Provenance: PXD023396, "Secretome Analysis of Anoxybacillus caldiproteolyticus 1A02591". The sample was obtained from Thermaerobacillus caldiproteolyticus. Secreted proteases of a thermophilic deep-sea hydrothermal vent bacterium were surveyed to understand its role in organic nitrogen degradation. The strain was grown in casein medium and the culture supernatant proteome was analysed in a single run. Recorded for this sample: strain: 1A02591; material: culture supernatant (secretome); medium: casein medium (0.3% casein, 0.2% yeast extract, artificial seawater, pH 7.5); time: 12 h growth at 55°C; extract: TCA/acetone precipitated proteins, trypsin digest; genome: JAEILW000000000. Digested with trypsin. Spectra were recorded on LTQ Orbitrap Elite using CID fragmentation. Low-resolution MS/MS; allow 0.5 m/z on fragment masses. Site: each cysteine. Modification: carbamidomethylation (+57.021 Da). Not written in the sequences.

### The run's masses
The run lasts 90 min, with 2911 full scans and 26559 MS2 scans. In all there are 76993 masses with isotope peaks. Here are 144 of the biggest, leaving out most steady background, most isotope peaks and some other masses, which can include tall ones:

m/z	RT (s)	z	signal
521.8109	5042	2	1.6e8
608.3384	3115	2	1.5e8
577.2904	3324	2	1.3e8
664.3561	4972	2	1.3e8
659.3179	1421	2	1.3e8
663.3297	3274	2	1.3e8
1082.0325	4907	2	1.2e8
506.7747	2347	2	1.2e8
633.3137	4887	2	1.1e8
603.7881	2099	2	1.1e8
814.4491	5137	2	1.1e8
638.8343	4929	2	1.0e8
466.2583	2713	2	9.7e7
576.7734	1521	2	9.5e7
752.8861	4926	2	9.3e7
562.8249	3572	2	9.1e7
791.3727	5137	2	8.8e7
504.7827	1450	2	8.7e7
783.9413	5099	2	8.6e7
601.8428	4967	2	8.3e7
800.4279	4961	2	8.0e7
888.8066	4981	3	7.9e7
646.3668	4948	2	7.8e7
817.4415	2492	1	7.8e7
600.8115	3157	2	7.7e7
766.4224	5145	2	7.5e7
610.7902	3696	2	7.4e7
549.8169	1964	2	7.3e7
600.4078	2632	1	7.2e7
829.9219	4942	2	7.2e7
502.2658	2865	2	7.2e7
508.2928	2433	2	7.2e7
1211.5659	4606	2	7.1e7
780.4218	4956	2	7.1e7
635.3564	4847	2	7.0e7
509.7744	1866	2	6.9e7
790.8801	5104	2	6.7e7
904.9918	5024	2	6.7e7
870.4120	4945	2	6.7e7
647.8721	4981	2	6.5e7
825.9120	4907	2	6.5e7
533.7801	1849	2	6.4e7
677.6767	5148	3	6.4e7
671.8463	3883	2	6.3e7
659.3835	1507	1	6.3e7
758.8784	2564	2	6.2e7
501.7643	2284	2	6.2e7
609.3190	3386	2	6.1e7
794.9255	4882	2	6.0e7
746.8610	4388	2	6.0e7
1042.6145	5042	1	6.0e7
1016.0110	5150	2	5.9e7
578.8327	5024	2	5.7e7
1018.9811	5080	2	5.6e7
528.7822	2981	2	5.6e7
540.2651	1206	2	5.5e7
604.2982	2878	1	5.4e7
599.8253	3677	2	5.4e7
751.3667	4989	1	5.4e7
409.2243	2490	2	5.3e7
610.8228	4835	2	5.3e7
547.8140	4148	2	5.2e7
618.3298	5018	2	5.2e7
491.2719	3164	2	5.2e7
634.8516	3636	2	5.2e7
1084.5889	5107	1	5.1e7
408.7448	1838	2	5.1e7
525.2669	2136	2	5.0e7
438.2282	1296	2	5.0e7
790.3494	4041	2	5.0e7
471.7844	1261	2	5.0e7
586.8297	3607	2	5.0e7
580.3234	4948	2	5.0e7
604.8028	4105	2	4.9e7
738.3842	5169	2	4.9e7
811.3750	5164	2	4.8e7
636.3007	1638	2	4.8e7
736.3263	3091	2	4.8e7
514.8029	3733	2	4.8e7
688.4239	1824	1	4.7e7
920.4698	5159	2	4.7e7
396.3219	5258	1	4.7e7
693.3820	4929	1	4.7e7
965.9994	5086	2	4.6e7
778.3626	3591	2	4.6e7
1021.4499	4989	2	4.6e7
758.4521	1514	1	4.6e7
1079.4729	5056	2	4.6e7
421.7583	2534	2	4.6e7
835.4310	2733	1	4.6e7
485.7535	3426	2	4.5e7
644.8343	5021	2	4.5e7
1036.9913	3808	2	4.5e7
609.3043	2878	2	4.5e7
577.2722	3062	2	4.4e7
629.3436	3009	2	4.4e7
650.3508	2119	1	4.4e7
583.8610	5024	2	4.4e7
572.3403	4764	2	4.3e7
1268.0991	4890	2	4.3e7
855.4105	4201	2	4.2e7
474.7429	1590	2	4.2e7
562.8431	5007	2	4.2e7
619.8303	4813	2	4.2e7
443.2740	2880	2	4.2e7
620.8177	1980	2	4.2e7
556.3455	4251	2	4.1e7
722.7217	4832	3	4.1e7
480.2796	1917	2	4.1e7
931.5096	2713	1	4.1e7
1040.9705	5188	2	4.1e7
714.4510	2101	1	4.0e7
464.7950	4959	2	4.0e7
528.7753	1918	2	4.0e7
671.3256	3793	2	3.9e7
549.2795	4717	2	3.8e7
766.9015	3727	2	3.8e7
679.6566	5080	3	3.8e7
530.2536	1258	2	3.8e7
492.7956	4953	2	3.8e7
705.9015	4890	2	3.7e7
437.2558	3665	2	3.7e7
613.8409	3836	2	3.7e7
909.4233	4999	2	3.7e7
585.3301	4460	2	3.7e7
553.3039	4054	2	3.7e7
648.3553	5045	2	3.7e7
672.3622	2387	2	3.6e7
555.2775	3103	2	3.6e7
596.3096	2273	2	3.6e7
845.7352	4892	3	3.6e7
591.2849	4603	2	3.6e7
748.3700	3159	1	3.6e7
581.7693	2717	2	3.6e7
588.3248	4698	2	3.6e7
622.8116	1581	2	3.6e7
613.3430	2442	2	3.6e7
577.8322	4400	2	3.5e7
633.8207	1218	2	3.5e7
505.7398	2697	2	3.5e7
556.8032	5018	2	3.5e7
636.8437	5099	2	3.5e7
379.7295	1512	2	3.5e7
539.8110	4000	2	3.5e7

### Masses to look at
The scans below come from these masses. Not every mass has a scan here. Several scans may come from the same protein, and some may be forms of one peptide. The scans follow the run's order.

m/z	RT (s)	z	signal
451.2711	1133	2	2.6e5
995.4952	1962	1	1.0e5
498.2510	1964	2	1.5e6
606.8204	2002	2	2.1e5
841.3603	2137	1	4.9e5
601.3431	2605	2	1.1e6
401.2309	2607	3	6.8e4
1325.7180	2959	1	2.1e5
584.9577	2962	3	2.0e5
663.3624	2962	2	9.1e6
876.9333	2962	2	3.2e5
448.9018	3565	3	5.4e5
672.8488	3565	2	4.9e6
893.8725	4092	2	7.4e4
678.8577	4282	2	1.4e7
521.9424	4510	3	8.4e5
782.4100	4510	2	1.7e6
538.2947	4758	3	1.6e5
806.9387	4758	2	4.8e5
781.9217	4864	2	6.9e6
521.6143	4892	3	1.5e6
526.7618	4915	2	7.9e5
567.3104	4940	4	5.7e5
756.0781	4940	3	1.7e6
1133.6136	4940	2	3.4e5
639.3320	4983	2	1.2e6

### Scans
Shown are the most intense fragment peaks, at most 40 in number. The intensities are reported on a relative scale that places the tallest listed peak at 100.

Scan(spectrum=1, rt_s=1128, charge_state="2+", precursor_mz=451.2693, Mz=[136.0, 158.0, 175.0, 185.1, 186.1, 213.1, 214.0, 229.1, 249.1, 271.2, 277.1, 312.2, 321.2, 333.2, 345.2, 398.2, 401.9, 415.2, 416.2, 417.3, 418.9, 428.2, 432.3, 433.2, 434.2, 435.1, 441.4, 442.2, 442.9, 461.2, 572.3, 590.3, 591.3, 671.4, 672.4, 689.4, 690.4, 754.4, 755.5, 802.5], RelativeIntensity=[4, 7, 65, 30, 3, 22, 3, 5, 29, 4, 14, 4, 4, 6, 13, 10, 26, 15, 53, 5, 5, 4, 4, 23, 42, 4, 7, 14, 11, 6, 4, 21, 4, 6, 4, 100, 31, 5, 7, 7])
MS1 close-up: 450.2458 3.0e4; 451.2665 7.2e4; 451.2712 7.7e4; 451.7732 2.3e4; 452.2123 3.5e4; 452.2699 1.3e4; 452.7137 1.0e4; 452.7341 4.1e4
Fragment annotation: 689.4 y6 | 690.4 y6 13C | 185.1 a2 | 401.9 y7^2 | 213.1 b2 | 590.3 y5 | 442.2 prec-H2O^2 | 345.2 y6^2 | 755.5 b7 | 802.5 y7 | 461.2 y4 | 671.4 y6-H2O | 333.2 y3 | 591.3 y5 13C | 572.3 y5-H2O | 312.2 b3
Candidate: VLVEKGEK
Confidence in the match: 95%
Other possibilities: none found

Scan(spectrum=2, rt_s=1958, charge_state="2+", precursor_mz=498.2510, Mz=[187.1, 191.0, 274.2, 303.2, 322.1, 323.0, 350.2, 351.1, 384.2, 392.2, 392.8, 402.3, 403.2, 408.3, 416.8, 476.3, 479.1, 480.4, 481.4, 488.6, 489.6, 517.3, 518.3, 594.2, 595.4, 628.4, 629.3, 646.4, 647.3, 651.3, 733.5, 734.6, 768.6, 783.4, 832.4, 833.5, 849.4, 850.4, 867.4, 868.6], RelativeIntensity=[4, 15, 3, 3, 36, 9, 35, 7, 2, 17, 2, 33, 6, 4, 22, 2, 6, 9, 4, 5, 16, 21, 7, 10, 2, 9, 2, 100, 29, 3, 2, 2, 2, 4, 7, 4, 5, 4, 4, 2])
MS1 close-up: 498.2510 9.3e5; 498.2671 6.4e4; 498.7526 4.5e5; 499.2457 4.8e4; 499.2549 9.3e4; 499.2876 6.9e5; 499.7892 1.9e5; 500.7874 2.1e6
Fragment annotation: 646.4 y5 | 322.1 a2 | 350.2 b2 | 402.3 y3 | 647.3 y5 13C | 416.8 y6^2 | 517.3 y4 | 594.2 b4 | 628.4 y5-H2O | 518.3 y4 13C | 351.1 b2 13C | 403.2 y3 13C | 479.1 b3 | 849.4 b6 | 303.2 y2 | 384.2 y3-H2O
Candidate: YWEDVRK
Confidence in the match: 99%
Other possibilities: none found

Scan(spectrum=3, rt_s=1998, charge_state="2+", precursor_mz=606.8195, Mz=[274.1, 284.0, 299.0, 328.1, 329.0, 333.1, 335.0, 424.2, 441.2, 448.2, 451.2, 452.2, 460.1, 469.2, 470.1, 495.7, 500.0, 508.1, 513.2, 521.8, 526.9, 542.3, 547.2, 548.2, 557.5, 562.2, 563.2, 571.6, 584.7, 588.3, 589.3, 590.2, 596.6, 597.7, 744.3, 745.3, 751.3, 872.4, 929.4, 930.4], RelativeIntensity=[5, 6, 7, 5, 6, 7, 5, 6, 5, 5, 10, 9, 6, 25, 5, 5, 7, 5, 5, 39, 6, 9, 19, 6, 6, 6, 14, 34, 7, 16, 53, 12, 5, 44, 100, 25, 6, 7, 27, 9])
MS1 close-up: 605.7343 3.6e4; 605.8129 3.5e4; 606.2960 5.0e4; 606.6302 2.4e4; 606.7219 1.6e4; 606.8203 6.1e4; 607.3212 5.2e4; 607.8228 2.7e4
Fragment annotation: 744.3 y7 | 597.7 prec-H2O^2 | 521.8 y10^2 | 929.4 y9 | 469.2 b5 | 745.3 y7 13C | 451.2 b5-H2O | 930.4 y9 13C | 333.1 y3 | 872.4 y8 | 284.0 b3 | 470.1 b5 13C | 441.2 a5 | 448.2 y4
Candidate: VAIGQPQADGTR
Confidence in the match: 99%
Other possibilities: none found

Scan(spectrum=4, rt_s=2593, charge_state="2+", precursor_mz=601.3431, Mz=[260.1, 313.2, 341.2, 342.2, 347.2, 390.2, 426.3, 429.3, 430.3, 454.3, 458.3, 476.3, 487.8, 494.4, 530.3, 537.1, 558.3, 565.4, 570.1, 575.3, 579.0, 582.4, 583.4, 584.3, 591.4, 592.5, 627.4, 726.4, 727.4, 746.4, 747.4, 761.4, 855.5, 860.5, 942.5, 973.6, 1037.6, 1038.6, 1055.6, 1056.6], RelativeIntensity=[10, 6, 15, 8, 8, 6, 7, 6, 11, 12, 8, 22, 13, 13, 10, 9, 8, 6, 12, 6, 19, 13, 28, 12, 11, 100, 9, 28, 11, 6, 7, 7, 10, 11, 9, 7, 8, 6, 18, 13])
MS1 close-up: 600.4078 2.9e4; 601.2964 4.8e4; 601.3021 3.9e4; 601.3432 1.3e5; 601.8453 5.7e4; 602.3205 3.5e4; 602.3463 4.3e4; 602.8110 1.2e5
Fragment annotation: 592.5 prec-H2O^2 | 583.4 a5 | 726.4 b6 | 476.3 y4 | 1055.6 b9 or y9-NH3 | 591.4 y5 | 727.4 b6 13C | 860.5 y7 | 260.1 y2 | 855.5 b7 | 942.5 b8 | 342.2 b3 | 1037.6 b9-H2O | 458.3 y4-H2O | 347.2 y3 | 747.4 y6 | 973.6 y8
Candidate: EVIIRDESIK
Confidence in the match: 99%
Other possibilities: none found

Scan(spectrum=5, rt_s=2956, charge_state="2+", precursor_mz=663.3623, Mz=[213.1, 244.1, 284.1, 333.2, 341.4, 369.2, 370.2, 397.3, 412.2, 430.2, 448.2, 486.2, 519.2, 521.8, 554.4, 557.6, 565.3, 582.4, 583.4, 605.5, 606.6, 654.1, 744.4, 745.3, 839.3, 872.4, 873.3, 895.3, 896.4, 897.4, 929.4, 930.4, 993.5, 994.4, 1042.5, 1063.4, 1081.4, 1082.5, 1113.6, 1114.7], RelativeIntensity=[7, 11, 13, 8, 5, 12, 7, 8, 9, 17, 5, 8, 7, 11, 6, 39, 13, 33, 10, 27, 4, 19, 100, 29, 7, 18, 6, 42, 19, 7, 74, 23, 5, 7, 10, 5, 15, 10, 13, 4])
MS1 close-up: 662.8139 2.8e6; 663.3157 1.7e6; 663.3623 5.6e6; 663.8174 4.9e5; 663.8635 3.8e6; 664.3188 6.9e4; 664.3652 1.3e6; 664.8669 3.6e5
Relative to scan 3, this peptide measures about 113.09 Da heavier. Shared peaks include scan 3's y3, y4, y7, y8, y9 and y10^2. Moved by the same mass: that scan's b3 to 397.3 (b4 here), b5 to 582.4 (b6 here).
Fragment annotation: 744.4 y7 | 929.4 y9 | 557.6 y11^2 | 582.4 b6 | 745.3 y7 13C | 930.4 y9 13C | 654.1 prec-H2O^2 | 872.4 y8 | 430.2 y4-H2O | 284.1 b3 | 1113.6 y11 | 565.3 b6-NH3 | 369.2 a4 | 521.8 y10^2 | 1042.5 y10 | 583.4 b6 13C | 397.3 b4 | 333.2 y3 | 213.1 b2 | 519.2 y5 | 873.3 y8 13C | 554.4 a6 | 993.5 b10 | 448.2 y4 | 1114.7 y11 13C
Candidate: LVAIGQPQADGTR
Confidence in the match: 99%
Other possibilities: none found

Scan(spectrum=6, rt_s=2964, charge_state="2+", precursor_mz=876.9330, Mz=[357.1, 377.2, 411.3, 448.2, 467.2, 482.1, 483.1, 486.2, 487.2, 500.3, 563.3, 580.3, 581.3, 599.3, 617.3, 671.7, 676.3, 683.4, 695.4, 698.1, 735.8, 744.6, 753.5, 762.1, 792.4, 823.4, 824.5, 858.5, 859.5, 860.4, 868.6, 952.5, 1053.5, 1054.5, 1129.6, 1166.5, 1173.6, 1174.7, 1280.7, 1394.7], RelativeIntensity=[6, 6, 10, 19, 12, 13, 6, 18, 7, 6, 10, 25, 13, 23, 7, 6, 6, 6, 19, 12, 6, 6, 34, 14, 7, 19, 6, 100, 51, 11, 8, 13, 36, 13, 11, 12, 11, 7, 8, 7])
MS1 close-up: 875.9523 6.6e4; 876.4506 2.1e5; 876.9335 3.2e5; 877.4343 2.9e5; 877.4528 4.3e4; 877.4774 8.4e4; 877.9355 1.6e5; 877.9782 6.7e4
Fragment annotation: 1053.5 y8 | 580.3 y4 | 695.4 y5 | 823.4 y6 | 762.1 y12^2 | 1054.5 y8 13C | 952.5 y7 | 467.2 y3 | 1166.5 y9 | 698.1 y11^2 | 1173.6 b10 | 563.3 y4-NH3 | 1280.7 y10 | 1394.7 y11 | 1174.7 b10 13C | 824.5 y6 13C | 683.4 b6-NH3
Candidate: MVQNNLTEKDIYER
Confidence in the match: 99%
Other possibilities: none found

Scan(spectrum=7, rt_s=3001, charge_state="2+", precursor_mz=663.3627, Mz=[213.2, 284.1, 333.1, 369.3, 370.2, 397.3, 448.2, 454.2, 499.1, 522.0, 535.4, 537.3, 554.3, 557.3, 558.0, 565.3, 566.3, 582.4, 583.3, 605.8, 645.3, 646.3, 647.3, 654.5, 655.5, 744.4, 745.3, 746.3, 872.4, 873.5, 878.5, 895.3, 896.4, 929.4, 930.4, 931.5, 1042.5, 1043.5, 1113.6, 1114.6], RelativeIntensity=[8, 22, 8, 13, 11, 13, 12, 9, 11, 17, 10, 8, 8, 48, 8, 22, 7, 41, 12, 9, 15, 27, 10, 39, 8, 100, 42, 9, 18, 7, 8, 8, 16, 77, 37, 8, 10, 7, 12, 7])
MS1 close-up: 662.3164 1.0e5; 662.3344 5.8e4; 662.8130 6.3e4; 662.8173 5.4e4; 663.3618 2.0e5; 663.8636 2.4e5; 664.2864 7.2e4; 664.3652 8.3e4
Same precursor as scan 5. Recurring here: that scan's y4, y7, y8, y9, y10, y10^2, y11 and y11^2.
Fragment annotation: 744.4 y7 | 929.4 y9 | 557.3 y11^2 | 745.3 y7 13C | 582.4 b6 | 654.5 prec-H2O^2 | 930.4 y9 13C | 284.1 b3 | 565.3 b6-NH3 | 872.4 y8 | 522.0 y10^2 | 369.3 a4 | 397.3 b4 | 1113.6 y11 | 583.3 b6 13C | 448.2 y4 | 647.3 y6 | 1042.5 y10 | 454.2 b5 | 333.1 y3 | 213.2 b2 | 878.5 b9 | 1114.6 y11 13C | 873.5 y8 13C | 1043.5 y10 13C | 566.3 b6-NH3 13C
Candidate: LVAIGQPQADGTR
Confidence in the match: 99%
Other possibilities: none found

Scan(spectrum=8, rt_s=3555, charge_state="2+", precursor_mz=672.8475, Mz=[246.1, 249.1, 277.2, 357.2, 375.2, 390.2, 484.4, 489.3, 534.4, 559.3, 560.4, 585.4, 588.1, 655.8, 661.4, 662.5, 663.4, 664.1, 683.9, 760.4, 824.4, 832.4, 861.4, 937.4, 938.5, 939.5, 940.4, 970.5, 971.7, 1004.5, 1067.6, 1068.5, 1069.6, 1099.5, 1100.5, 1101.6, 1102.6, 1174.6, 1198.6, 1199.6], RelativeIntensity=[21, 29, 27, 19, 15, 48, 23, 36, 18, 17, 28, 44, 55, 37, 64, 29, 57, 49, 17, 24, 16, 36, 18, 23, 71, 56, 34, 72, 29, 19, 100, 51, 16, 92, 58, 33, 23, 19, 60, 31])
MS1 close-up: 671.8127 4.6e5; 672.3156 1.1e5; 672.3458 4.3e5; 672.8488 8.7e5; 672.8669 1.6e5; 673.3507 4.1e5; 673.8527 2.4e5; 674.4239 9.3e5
Fragment annotation: 1099.5 b10 | 970.5 b9 | 1198.6 b11 | 1100.5 b10 13C | 588.1 y10^2 | 664.1 prec-H2O^2 | 832.4 y6 | 1199.6 b11 13C | 971.7 b9 13C | 246.1 y2 | 1174.6 y10 | 1004.5 y8 | 357.2 y3-H2O | 559.3 y9^2 | 375.2 y3
Candidate: AVGLGDRWDEVK
Confidence in the match: 99%
Other possibilities: none found

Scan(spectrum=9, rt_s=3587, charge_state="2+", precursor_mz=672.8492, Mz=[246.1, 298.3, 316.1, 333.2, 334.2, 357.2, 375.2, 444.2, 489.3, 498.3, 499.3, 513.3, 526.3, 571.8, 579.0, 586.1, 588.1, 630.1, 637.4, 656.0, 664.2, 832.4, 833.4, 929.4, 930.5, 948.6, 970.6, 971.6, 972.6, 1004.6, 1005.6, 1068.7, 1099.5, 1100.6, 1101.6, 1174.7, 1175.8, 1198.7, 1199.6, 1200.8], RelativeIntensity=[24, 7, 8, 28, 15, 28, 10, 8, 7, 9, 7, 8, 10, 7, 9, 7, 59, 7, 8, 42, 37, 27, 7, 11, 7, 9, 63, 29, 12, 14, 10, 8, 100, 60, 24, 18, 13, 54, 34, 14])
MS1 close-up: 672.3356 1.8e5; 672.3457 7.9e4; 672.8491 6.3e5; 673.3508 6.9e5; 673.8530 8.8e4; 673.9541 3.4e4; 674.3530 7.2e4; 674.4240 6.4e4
The same precursor as scan 8. The peaks in common include scan 8's b10, b11, y2, y3, y6, y8, y10 and y10^2.
Fragment annotation: 1099.5 b10 | 970.6 b9 | 1100.6 b10 13C | 588.1 y10^2 | 1198.7 b11 | 664.2 prec-H2O^2 | 1199.6 b11 13C | 971.6 b9 13C | 357.2 y3-H2O | 832.4 y6 | 246.1 y2 | 1174.7 y10 | 1004.6 y8 | 1175.8 y10 13C | 375.2 y3 | 1005.6 y8 13C | 579.0 y10-H2O^2 | 637.4 y11^2 | 513.3 b6 | 833.4 y6 13C
Candidate: AVGLGDRWDEVK
Confidence in the match: 99%
Other possibilities: none found

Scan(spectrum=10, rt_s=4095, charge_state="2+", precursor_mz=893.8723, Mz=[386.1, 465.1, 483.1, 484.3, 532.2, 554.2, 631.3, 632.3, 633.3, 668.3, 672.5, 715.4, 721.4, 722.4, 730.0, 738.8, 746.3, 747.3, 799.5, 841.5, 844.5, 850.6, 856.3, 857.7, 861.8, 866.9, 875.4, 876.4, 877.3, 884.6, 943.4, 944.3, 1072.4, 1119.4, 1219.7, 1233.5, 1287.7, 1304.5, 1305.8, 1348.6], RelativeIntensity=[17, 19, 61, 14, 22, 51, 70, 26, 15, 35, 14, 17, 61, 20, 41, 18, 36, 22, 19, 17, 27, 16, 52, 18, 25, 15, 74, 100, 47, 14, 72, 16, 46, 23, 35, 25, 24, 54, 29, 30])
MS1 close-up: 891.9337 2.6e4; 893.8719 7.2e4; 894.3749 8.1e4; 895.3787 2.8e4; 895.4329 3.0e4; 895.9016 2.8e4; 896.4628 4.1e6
Fragment annotation: 943.4 y9 | 483.1 y4 | 1304.5 b11 | 856.3 y8 | 554.2 y5 | 1072.4 y10 | 1219.7 y11 | 668.3 y6 | 1348.6 y12 | 844.5 b6 | 1233.5 b10 | 1119.4 b9 | 799.5 y7 | 465.1 y4-H2O | 738.8 y13^2 | 386.1 y3 | 715.4 b5 | 944.3 y9 13C | 484.3 y4 13C
Candidate: FYQEFESGMNAPHTE
Confidence in the match: 99%
Other possibilities: none found

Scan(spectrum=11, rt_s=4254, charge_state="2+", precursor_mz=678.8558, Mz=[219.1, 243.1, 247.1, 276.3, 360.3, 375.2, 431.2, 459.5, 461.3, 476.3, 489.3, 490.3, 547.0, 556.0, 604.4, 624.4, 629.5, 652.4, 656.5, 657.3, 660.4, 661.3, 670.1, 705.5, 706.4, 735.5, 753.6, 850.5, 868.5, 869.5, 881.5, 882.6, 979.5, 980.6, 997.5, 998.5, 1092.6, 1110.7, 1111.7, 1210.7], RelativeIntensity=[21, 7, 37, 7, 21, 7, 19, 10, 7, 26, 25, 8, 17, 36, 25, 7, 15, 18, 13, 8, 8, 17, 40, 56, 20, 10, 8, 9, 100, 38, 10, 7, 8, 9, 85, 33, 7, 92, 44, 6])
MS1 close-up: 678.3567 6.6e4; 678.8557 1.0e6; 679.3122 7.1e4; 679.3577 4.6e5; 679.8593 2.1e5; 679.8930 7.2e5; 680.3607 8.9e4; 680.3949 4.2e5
Fragment annotation: 868.5 y7 | 1110.7 y9 | 997.5 y8 | 705.5 y6 | 1111.7 y9 13C | 670.1 prec-H2O^2 | 869.5 y7 13C | 247.1 b2 | 556.0 y9^2 | 998.5 y8 13C | 476.3 y4 | 604.4 y5 | 489.3 b4 | 219.1 a2 | 360.3 b3 | 706.4 y6 13C | 652.4 b5 | 547.0 y9-H2O^2 | 629.5 y10^2 | 881.5 b7 | 735.5 b6-H2O | 850.5 y7-H2O | 980.6 y8-NH3 | 753.6 b6 | 979.5 y8-H2O | 882.6 b7 13C | 624.4 a5 | 375.2 y3 | 276.3 y2 | 1092.6 y9-H2O | 461.3 a4 | 1210.7 b10
Candidate: VFLEYTQTVEK
Confidence in the match: 99%
Other possibilities: none found

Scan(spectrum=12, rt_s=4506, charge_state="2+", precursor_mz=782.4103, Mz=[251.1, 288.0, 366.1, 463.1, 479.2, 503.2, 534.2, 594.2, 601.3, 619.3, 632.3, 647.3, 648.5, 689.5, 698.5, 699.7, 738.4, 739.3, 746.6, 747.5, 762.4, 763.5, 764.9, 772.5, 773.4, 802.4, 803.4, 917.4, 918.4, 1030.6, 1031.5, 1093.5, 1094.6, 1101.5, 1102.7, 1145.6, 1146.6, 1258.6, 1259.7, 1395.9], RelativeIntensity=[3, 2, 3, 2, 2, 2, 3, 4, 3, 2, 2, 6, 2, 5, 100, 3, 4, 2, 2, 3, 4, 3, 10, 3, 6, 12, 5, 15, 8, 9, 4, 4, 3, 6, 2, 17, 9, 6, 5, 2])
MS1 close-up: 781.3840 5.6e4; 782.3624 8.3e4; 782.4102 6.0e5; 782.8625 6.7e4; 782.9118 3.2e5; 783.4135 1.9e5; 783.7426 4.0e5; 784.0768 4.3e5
Fragment annotation: 698.5 y12^2 | 1145.6 y10 | 917.4 y8 | 802.4 y7 | 1146.6 y10 13C | 1030.6 y9 | 918.4 y8 13C | 1258.6 y11 | 647.3 b6 | 773.4 prec-H2O^2 | 1259.7 y11 13C | 803.4 y7 13C | 1031.5 y9 13C | 762.4 b7 | 534.2 b5 | 503.2 y4 | 632.3 y5 | 619.3 a6
Candidate: APHIDIN[Deamidated]GLEQLSR
Confidence in the match: 99%
Other possibilities: none found

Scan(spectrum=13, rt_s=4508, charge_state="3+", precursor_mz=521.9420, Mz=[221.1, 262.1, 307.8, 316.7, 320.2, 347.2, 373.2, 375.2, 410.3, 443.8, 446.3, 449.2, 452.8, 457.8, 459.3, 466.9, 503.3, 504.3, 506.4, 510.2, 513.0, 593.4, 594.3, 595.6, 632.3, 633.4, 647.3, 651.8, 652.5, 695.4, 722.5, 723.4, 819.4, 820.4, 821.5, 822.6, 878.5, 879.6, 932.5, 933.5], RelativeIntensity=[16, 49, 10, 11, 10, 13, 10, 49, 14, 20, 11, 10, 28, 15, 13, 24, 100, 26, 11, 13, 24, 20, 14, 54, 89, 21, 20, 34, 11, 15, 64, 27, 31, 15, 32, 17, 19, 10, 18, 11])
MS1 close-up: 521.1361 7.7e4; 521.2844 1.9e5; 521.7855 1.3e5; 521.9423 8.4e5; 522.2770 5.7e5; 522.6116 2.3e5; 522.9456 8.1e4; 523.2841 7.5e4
The same neutral mass as scan 12, in a different charge state and at about the same time. Recurring here: that scan's b6, y4 and y5.
Fragment annotation: 503.3 y4 | 632.3 y5 | 595.6 b11^2 | 262.1 y2 | 375.2 y3 | 651.8 b12^2 | 819.4 b8 | 504.3 y4 13C | 466.9 b9^2 | 633.4 y5 13C | 647.3 b6 | 932.5 b9 | 695.4 b13^2 | 820.4 b8 13C | 457.8 b9-H2O^2 | 410.3 b8^2 | 459.3 y8^2 | 933.5 b9 13C | 316.7 y5^2
Candidate: APHIDIN[Deamidated]GLEQLSR
Confidence in the match: 95%
Other possibilities: none found

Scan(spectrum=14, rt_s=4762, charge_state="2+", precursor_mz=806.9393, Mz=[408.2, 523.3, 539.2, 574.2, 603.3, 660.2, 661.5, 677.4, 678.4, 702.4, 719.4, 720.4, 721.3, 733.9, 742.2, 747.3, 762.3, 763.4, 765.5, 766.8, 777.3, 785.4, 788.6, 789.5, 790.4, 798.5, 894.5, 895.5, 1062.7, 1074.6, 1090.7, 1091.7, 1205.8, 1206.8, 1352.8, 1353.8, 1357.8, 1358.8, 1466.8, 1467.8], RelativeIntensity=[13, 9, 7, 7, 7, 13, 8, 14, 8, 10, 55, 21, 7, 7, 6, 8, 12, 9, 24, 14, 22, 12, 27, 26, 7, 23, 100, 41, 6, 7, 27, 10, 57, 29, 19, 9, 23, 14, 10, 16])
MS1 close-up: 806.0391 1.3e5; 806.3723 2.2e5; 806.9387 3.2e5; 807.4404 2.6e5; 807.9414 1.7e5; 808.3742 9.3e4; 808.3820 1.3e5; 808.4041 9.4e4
Fragment annotation: 894.5 b8 | 1205.8 b11 | 719.4 y6 | 895.5 b8 13C | 1206.8 b11 13C | 1090.7 b10 | 765.5 b7 | 1357.8 y12 | 720.4 y6 13C | 1352.8 b12 | 1358.8 y12 13C | 408.2 y3 | 1466.8 b13 | 1091.7 b10 13C | 702.4 y6-NH3 | 1353.8 b12 13C | 523.3 y4 | 747.3 b7-H2O | 1074.6 y9 | 733.9 b13^2 | 603.3 b11^2 | 1062.7 a10
Candidate: VRPGELLEPVDFNK
Confidence in the match: 99%
Other possibilities: none found

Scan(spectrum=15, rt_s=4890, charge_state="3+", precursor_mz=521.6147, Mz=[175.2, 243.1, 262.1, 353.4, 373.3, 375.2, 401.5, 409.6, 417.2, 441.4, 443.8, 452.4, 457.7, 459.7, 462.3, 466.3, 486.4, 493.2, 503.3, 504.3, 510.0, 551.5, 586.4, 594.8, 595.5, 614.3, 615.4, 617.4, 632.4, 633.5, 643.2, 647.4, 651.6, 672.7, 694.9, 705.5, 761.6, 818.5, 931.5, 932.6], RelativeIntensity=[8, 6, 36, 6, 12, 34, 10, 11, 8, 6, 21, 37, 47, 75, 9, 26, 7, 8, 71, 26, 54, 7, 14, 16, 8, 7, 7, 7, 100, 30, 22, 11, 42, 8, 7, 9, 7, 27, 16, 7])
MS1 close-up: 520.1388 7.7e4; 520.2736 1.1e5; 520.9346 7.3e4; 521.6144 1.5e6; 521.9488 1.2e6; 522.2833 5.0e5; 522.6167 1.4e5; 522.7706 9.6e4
Compared with scan 13, this peptide measures about 0.98 Da lighter. Shared peaks include scan 13's b6, b12^2, b13^2, y2, y3, y4 and y5.
Fragment annotation: 632.4 y5 | 503.3 y4 | 651.6 b12^2 | 262.1 y2 | 375.2 y3 | 633.5 y5 13C | 818.5 b8 | 466.3 b9^2 | 504.3 y4 13C | 594.8 b11^2 | 931.5 b9 | 373.3 y6^2 | 647.4 b6 | 409.6 b8^2 | 175.2 y1 | 614.3 y5-H2O | 694.9 b13^2 | 932.6 b9 13C
Candidate: APHIDINGLEQLSR
Confidence in the match: 99%
Other possibilities: none found

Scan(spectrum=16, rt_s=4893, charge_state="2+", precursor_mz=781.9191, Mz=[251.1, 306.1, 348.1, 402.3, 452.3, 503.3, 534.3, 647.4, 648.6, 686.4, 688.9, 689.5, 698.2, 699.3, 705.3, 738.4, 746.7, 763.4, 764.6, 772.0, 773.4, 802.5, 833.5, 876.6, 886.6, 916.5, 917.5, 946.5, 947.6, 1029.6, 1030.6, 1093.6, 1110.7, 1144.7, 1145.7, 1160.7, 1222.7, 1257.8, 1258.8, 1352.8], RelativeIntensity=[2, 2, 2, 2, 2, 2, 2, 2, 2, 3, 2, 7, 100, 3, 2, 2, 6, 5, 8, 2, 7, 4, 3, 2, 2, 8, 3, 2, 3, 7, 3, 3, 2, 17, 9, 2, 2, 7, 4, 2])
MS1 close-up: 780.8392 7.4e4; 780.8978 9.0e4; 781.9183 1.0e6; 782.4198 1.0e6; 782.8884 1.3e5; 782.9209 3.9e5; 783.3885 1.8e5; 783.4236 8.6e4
Relative to scan 12, this peptide measures about 0.98 Da lighter. Shared peaks include scan 12's b5, b6, y4, y7 and y12^2.
Fragment annotation: 698.2 y12^2 | 1144.7 y10 | 1145.7 y10 13C | 916.5 y8 | 1029.6 y9 | 1257.8 y11 | 746.7 y13^2 | 802.5 y7 | 1258.8 y11 13C | 1030.6 y9 13C | 917.5 y8 13C | 647.4 b6 | 1160.7 a11 | 534.3 b5 | 503.3 y4 | 306.1 b3
Candidate: APHIDINGLEQLSR
Confidence in the match: 99%
Other possibilities: none found

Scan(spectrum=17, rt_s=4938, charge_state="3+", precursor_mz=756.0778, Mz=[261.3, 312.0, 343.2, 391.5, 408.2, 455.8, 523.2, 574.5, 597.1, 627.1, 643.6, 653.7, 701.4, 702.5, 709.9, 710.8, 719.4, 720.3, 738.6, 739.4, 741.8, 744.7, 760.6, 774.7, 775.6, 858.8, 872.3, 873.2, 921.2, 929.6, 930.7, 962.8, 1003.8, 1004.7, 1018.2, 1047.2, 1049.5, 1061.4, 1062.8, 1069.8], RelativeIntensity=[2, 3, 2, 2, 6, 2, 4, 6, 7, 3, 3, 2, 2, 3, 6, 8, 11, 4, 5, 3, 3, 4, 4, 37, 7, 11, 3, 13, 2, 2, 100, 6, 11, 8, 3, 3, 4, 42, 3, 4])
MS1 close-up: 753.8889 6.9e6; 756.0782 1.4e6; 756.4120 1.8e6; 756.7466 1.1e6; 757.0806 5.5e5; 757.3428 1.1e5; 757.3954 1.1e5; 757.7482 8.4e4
Compared with scan 14, the neutral mass is about 653.35 Da heavier. Shared peaks include that scan's y3, y4 and y6.
Fragment annotation: 774.7 b14^2 | 1003.8 b18^2 | 719.4 y6 | 597.1 b11^2 | 408.2 y3 | 709.9 b13^2 | 962.8 y17^2 | 720.3 y6 13C | 523.2 y4 | 653.7 b12^2 | 261.3 y2 | 343.2 b3
Candidate: GREPITVRPGELLEPVDFNK
Confidence in the match: 99%
Other possibilities: none found

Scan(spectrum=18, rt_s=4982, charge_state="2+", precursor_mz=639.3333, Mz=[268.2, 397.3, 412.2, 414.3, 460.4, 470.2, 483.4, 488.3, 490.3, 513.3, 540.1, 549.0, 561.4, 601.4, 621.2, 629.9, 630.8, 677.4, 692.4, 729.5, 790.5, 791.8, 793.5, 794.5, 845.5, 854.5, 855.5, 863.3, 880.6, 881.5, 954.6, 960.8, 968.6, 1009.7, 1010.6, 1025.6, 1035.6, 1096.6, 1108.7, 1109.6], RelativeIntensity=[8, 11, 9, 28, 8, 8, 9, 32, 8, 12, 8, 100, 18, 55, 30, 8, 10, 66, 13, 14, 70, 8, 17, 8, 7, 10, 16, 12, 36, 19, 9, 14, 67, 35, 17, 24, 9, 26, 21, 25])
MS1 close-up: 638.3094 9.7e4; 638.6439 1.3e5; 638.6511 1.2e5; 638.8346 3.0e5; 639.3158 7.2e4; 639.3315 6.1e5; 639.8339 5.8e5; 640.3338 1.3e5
Fragment annotation: 549.0 b11^2 | 790.5 y7 | 677.4 y6 | 601.4 b6 | 488.3 b5 | 1096.6 b11 | 1025.6 b10 | 729.5 b7 | 513.3 b10^2 | 954.6 b9 | 460.4 a5 | 470.2 b5-H2O
Candidate: DMAGLLKPQAAY
Confidence in the match: 99%
Other possibilities: none found

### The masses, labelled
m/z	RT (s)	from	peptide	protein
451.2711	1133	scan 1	VLVEKGEK	Pyruvate carboxylase (A0A7V9Z4Z8)
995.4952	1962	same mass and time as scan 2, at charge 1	YWEDVRK	Pyruvate carboxylase (A0A7V9Z4Z8)
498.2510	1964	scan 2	YWEDVRK	Pyruvate carboxylase (A0A7V9Z4Z8)
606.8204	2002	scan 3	VAIGQPQADGTR	Pyruvate carboxylase (A0A7V9Z4Z8)
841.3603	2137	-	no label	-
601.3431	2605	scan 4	EVIIRDESIK	Pyruvate carboxylase (A0A7V9Z4Z8)
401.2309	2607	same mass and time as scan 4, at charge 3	EVIIRDESIK	Pyruvate carboxylase (A0A7V9Z4Z8)
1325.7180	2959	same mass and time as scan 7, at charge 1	LVAIGQPQADGTR	Pyruvate carboxylase (A0A7V9Z4Z8)
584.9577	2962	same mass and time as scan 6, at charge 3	MVQNNLTEKDIYER	Pyruvate carboxylase (A0A7V9Z4Z8)
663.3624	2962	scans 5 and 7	LVAIGQPQADGTR	Pyruvate carboxylase (A0A7V9Z4Z8)
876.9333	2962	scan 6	MVQNNLTEKDIYER	Pyruvate carboxylase (A0A7V9Z4Z8)
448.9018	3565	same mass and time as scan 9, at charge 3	AVGLGDRWDEVK	Pyruvate carboxylase (A0A7V9Z4Z8)
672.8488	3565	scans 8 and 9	AVGLGDRWDEVK	Pyruvate carboxylase (A0A7V9Z4Z8)
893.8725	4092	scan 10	FYQEFESGMNAPHTE	Pyruvate carboxylase (A0A7V9Z4Z8)
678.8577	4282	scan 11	VFLEYTQTVEK	Pyruvate carboxylase (A0A7V9Z4Z8)
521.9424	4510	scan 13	APHIDIN[Deamidated]GLEQLSR	Pyruvate carboxylase (A0A7V9Z4Z8)
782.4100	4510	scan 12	APHIDIN[Deamidated]GLEQLSR	Pyruvate carboxylase (A0A7V9Z4Z8)
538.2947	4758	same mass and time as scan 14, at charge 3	VRPGELLEPVDFNK	Pyruvate carboxylase (A0A7V9Z4Z8)
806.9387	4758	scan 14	VRPGELLEPVDFNK	Pyruvate carboxylase (A0A7V9Z4Z8)
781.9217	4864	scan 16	APHIDINGLEQLSR	Pyruvate carboxylase (A0A7V9Z4Z8)
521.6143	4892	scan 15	APHIDINGLEQLSR	Pyruvate carboxylase (A0A7V9Z4Z8)
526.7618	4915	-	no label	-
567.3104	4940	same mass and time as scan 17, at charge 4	GREPITVRPGELLEPVDFNK	Pyruvate carboxylase (A0A7V9Z4Z8)
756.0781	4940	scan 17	GREPITVRPGELLEPVDFNK	Pyruvate carboxylase (A0A7V9Z4Z8)
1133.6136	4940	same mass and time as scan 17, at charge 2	GREPITVRPGELLEPVDFNK	Pyruvate carboxylase (A0A7V9Z4Z8)
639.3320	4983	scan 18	DMAGLLKPQAAY	Pyruvate carboxylase (A0A7V9Z4Z8)

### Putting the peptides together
- Scans 1, 2, 3, 4, 5, 6, 7, 8, 9, 10, 11, 12, 13, 14, 15, 16, 17 and 18: 13 peptides of Pyruvate carboxylase (HNR31_000896, A0A7V9Z4Z8, Thermaerobacillus caldiproteolyticus). These scans cover residues 713-724, 793-828, 848-859, 889-902, 938-957, 984-994, 1030-1042, 1054-1063 and 1091-1098 of its 1147 residues.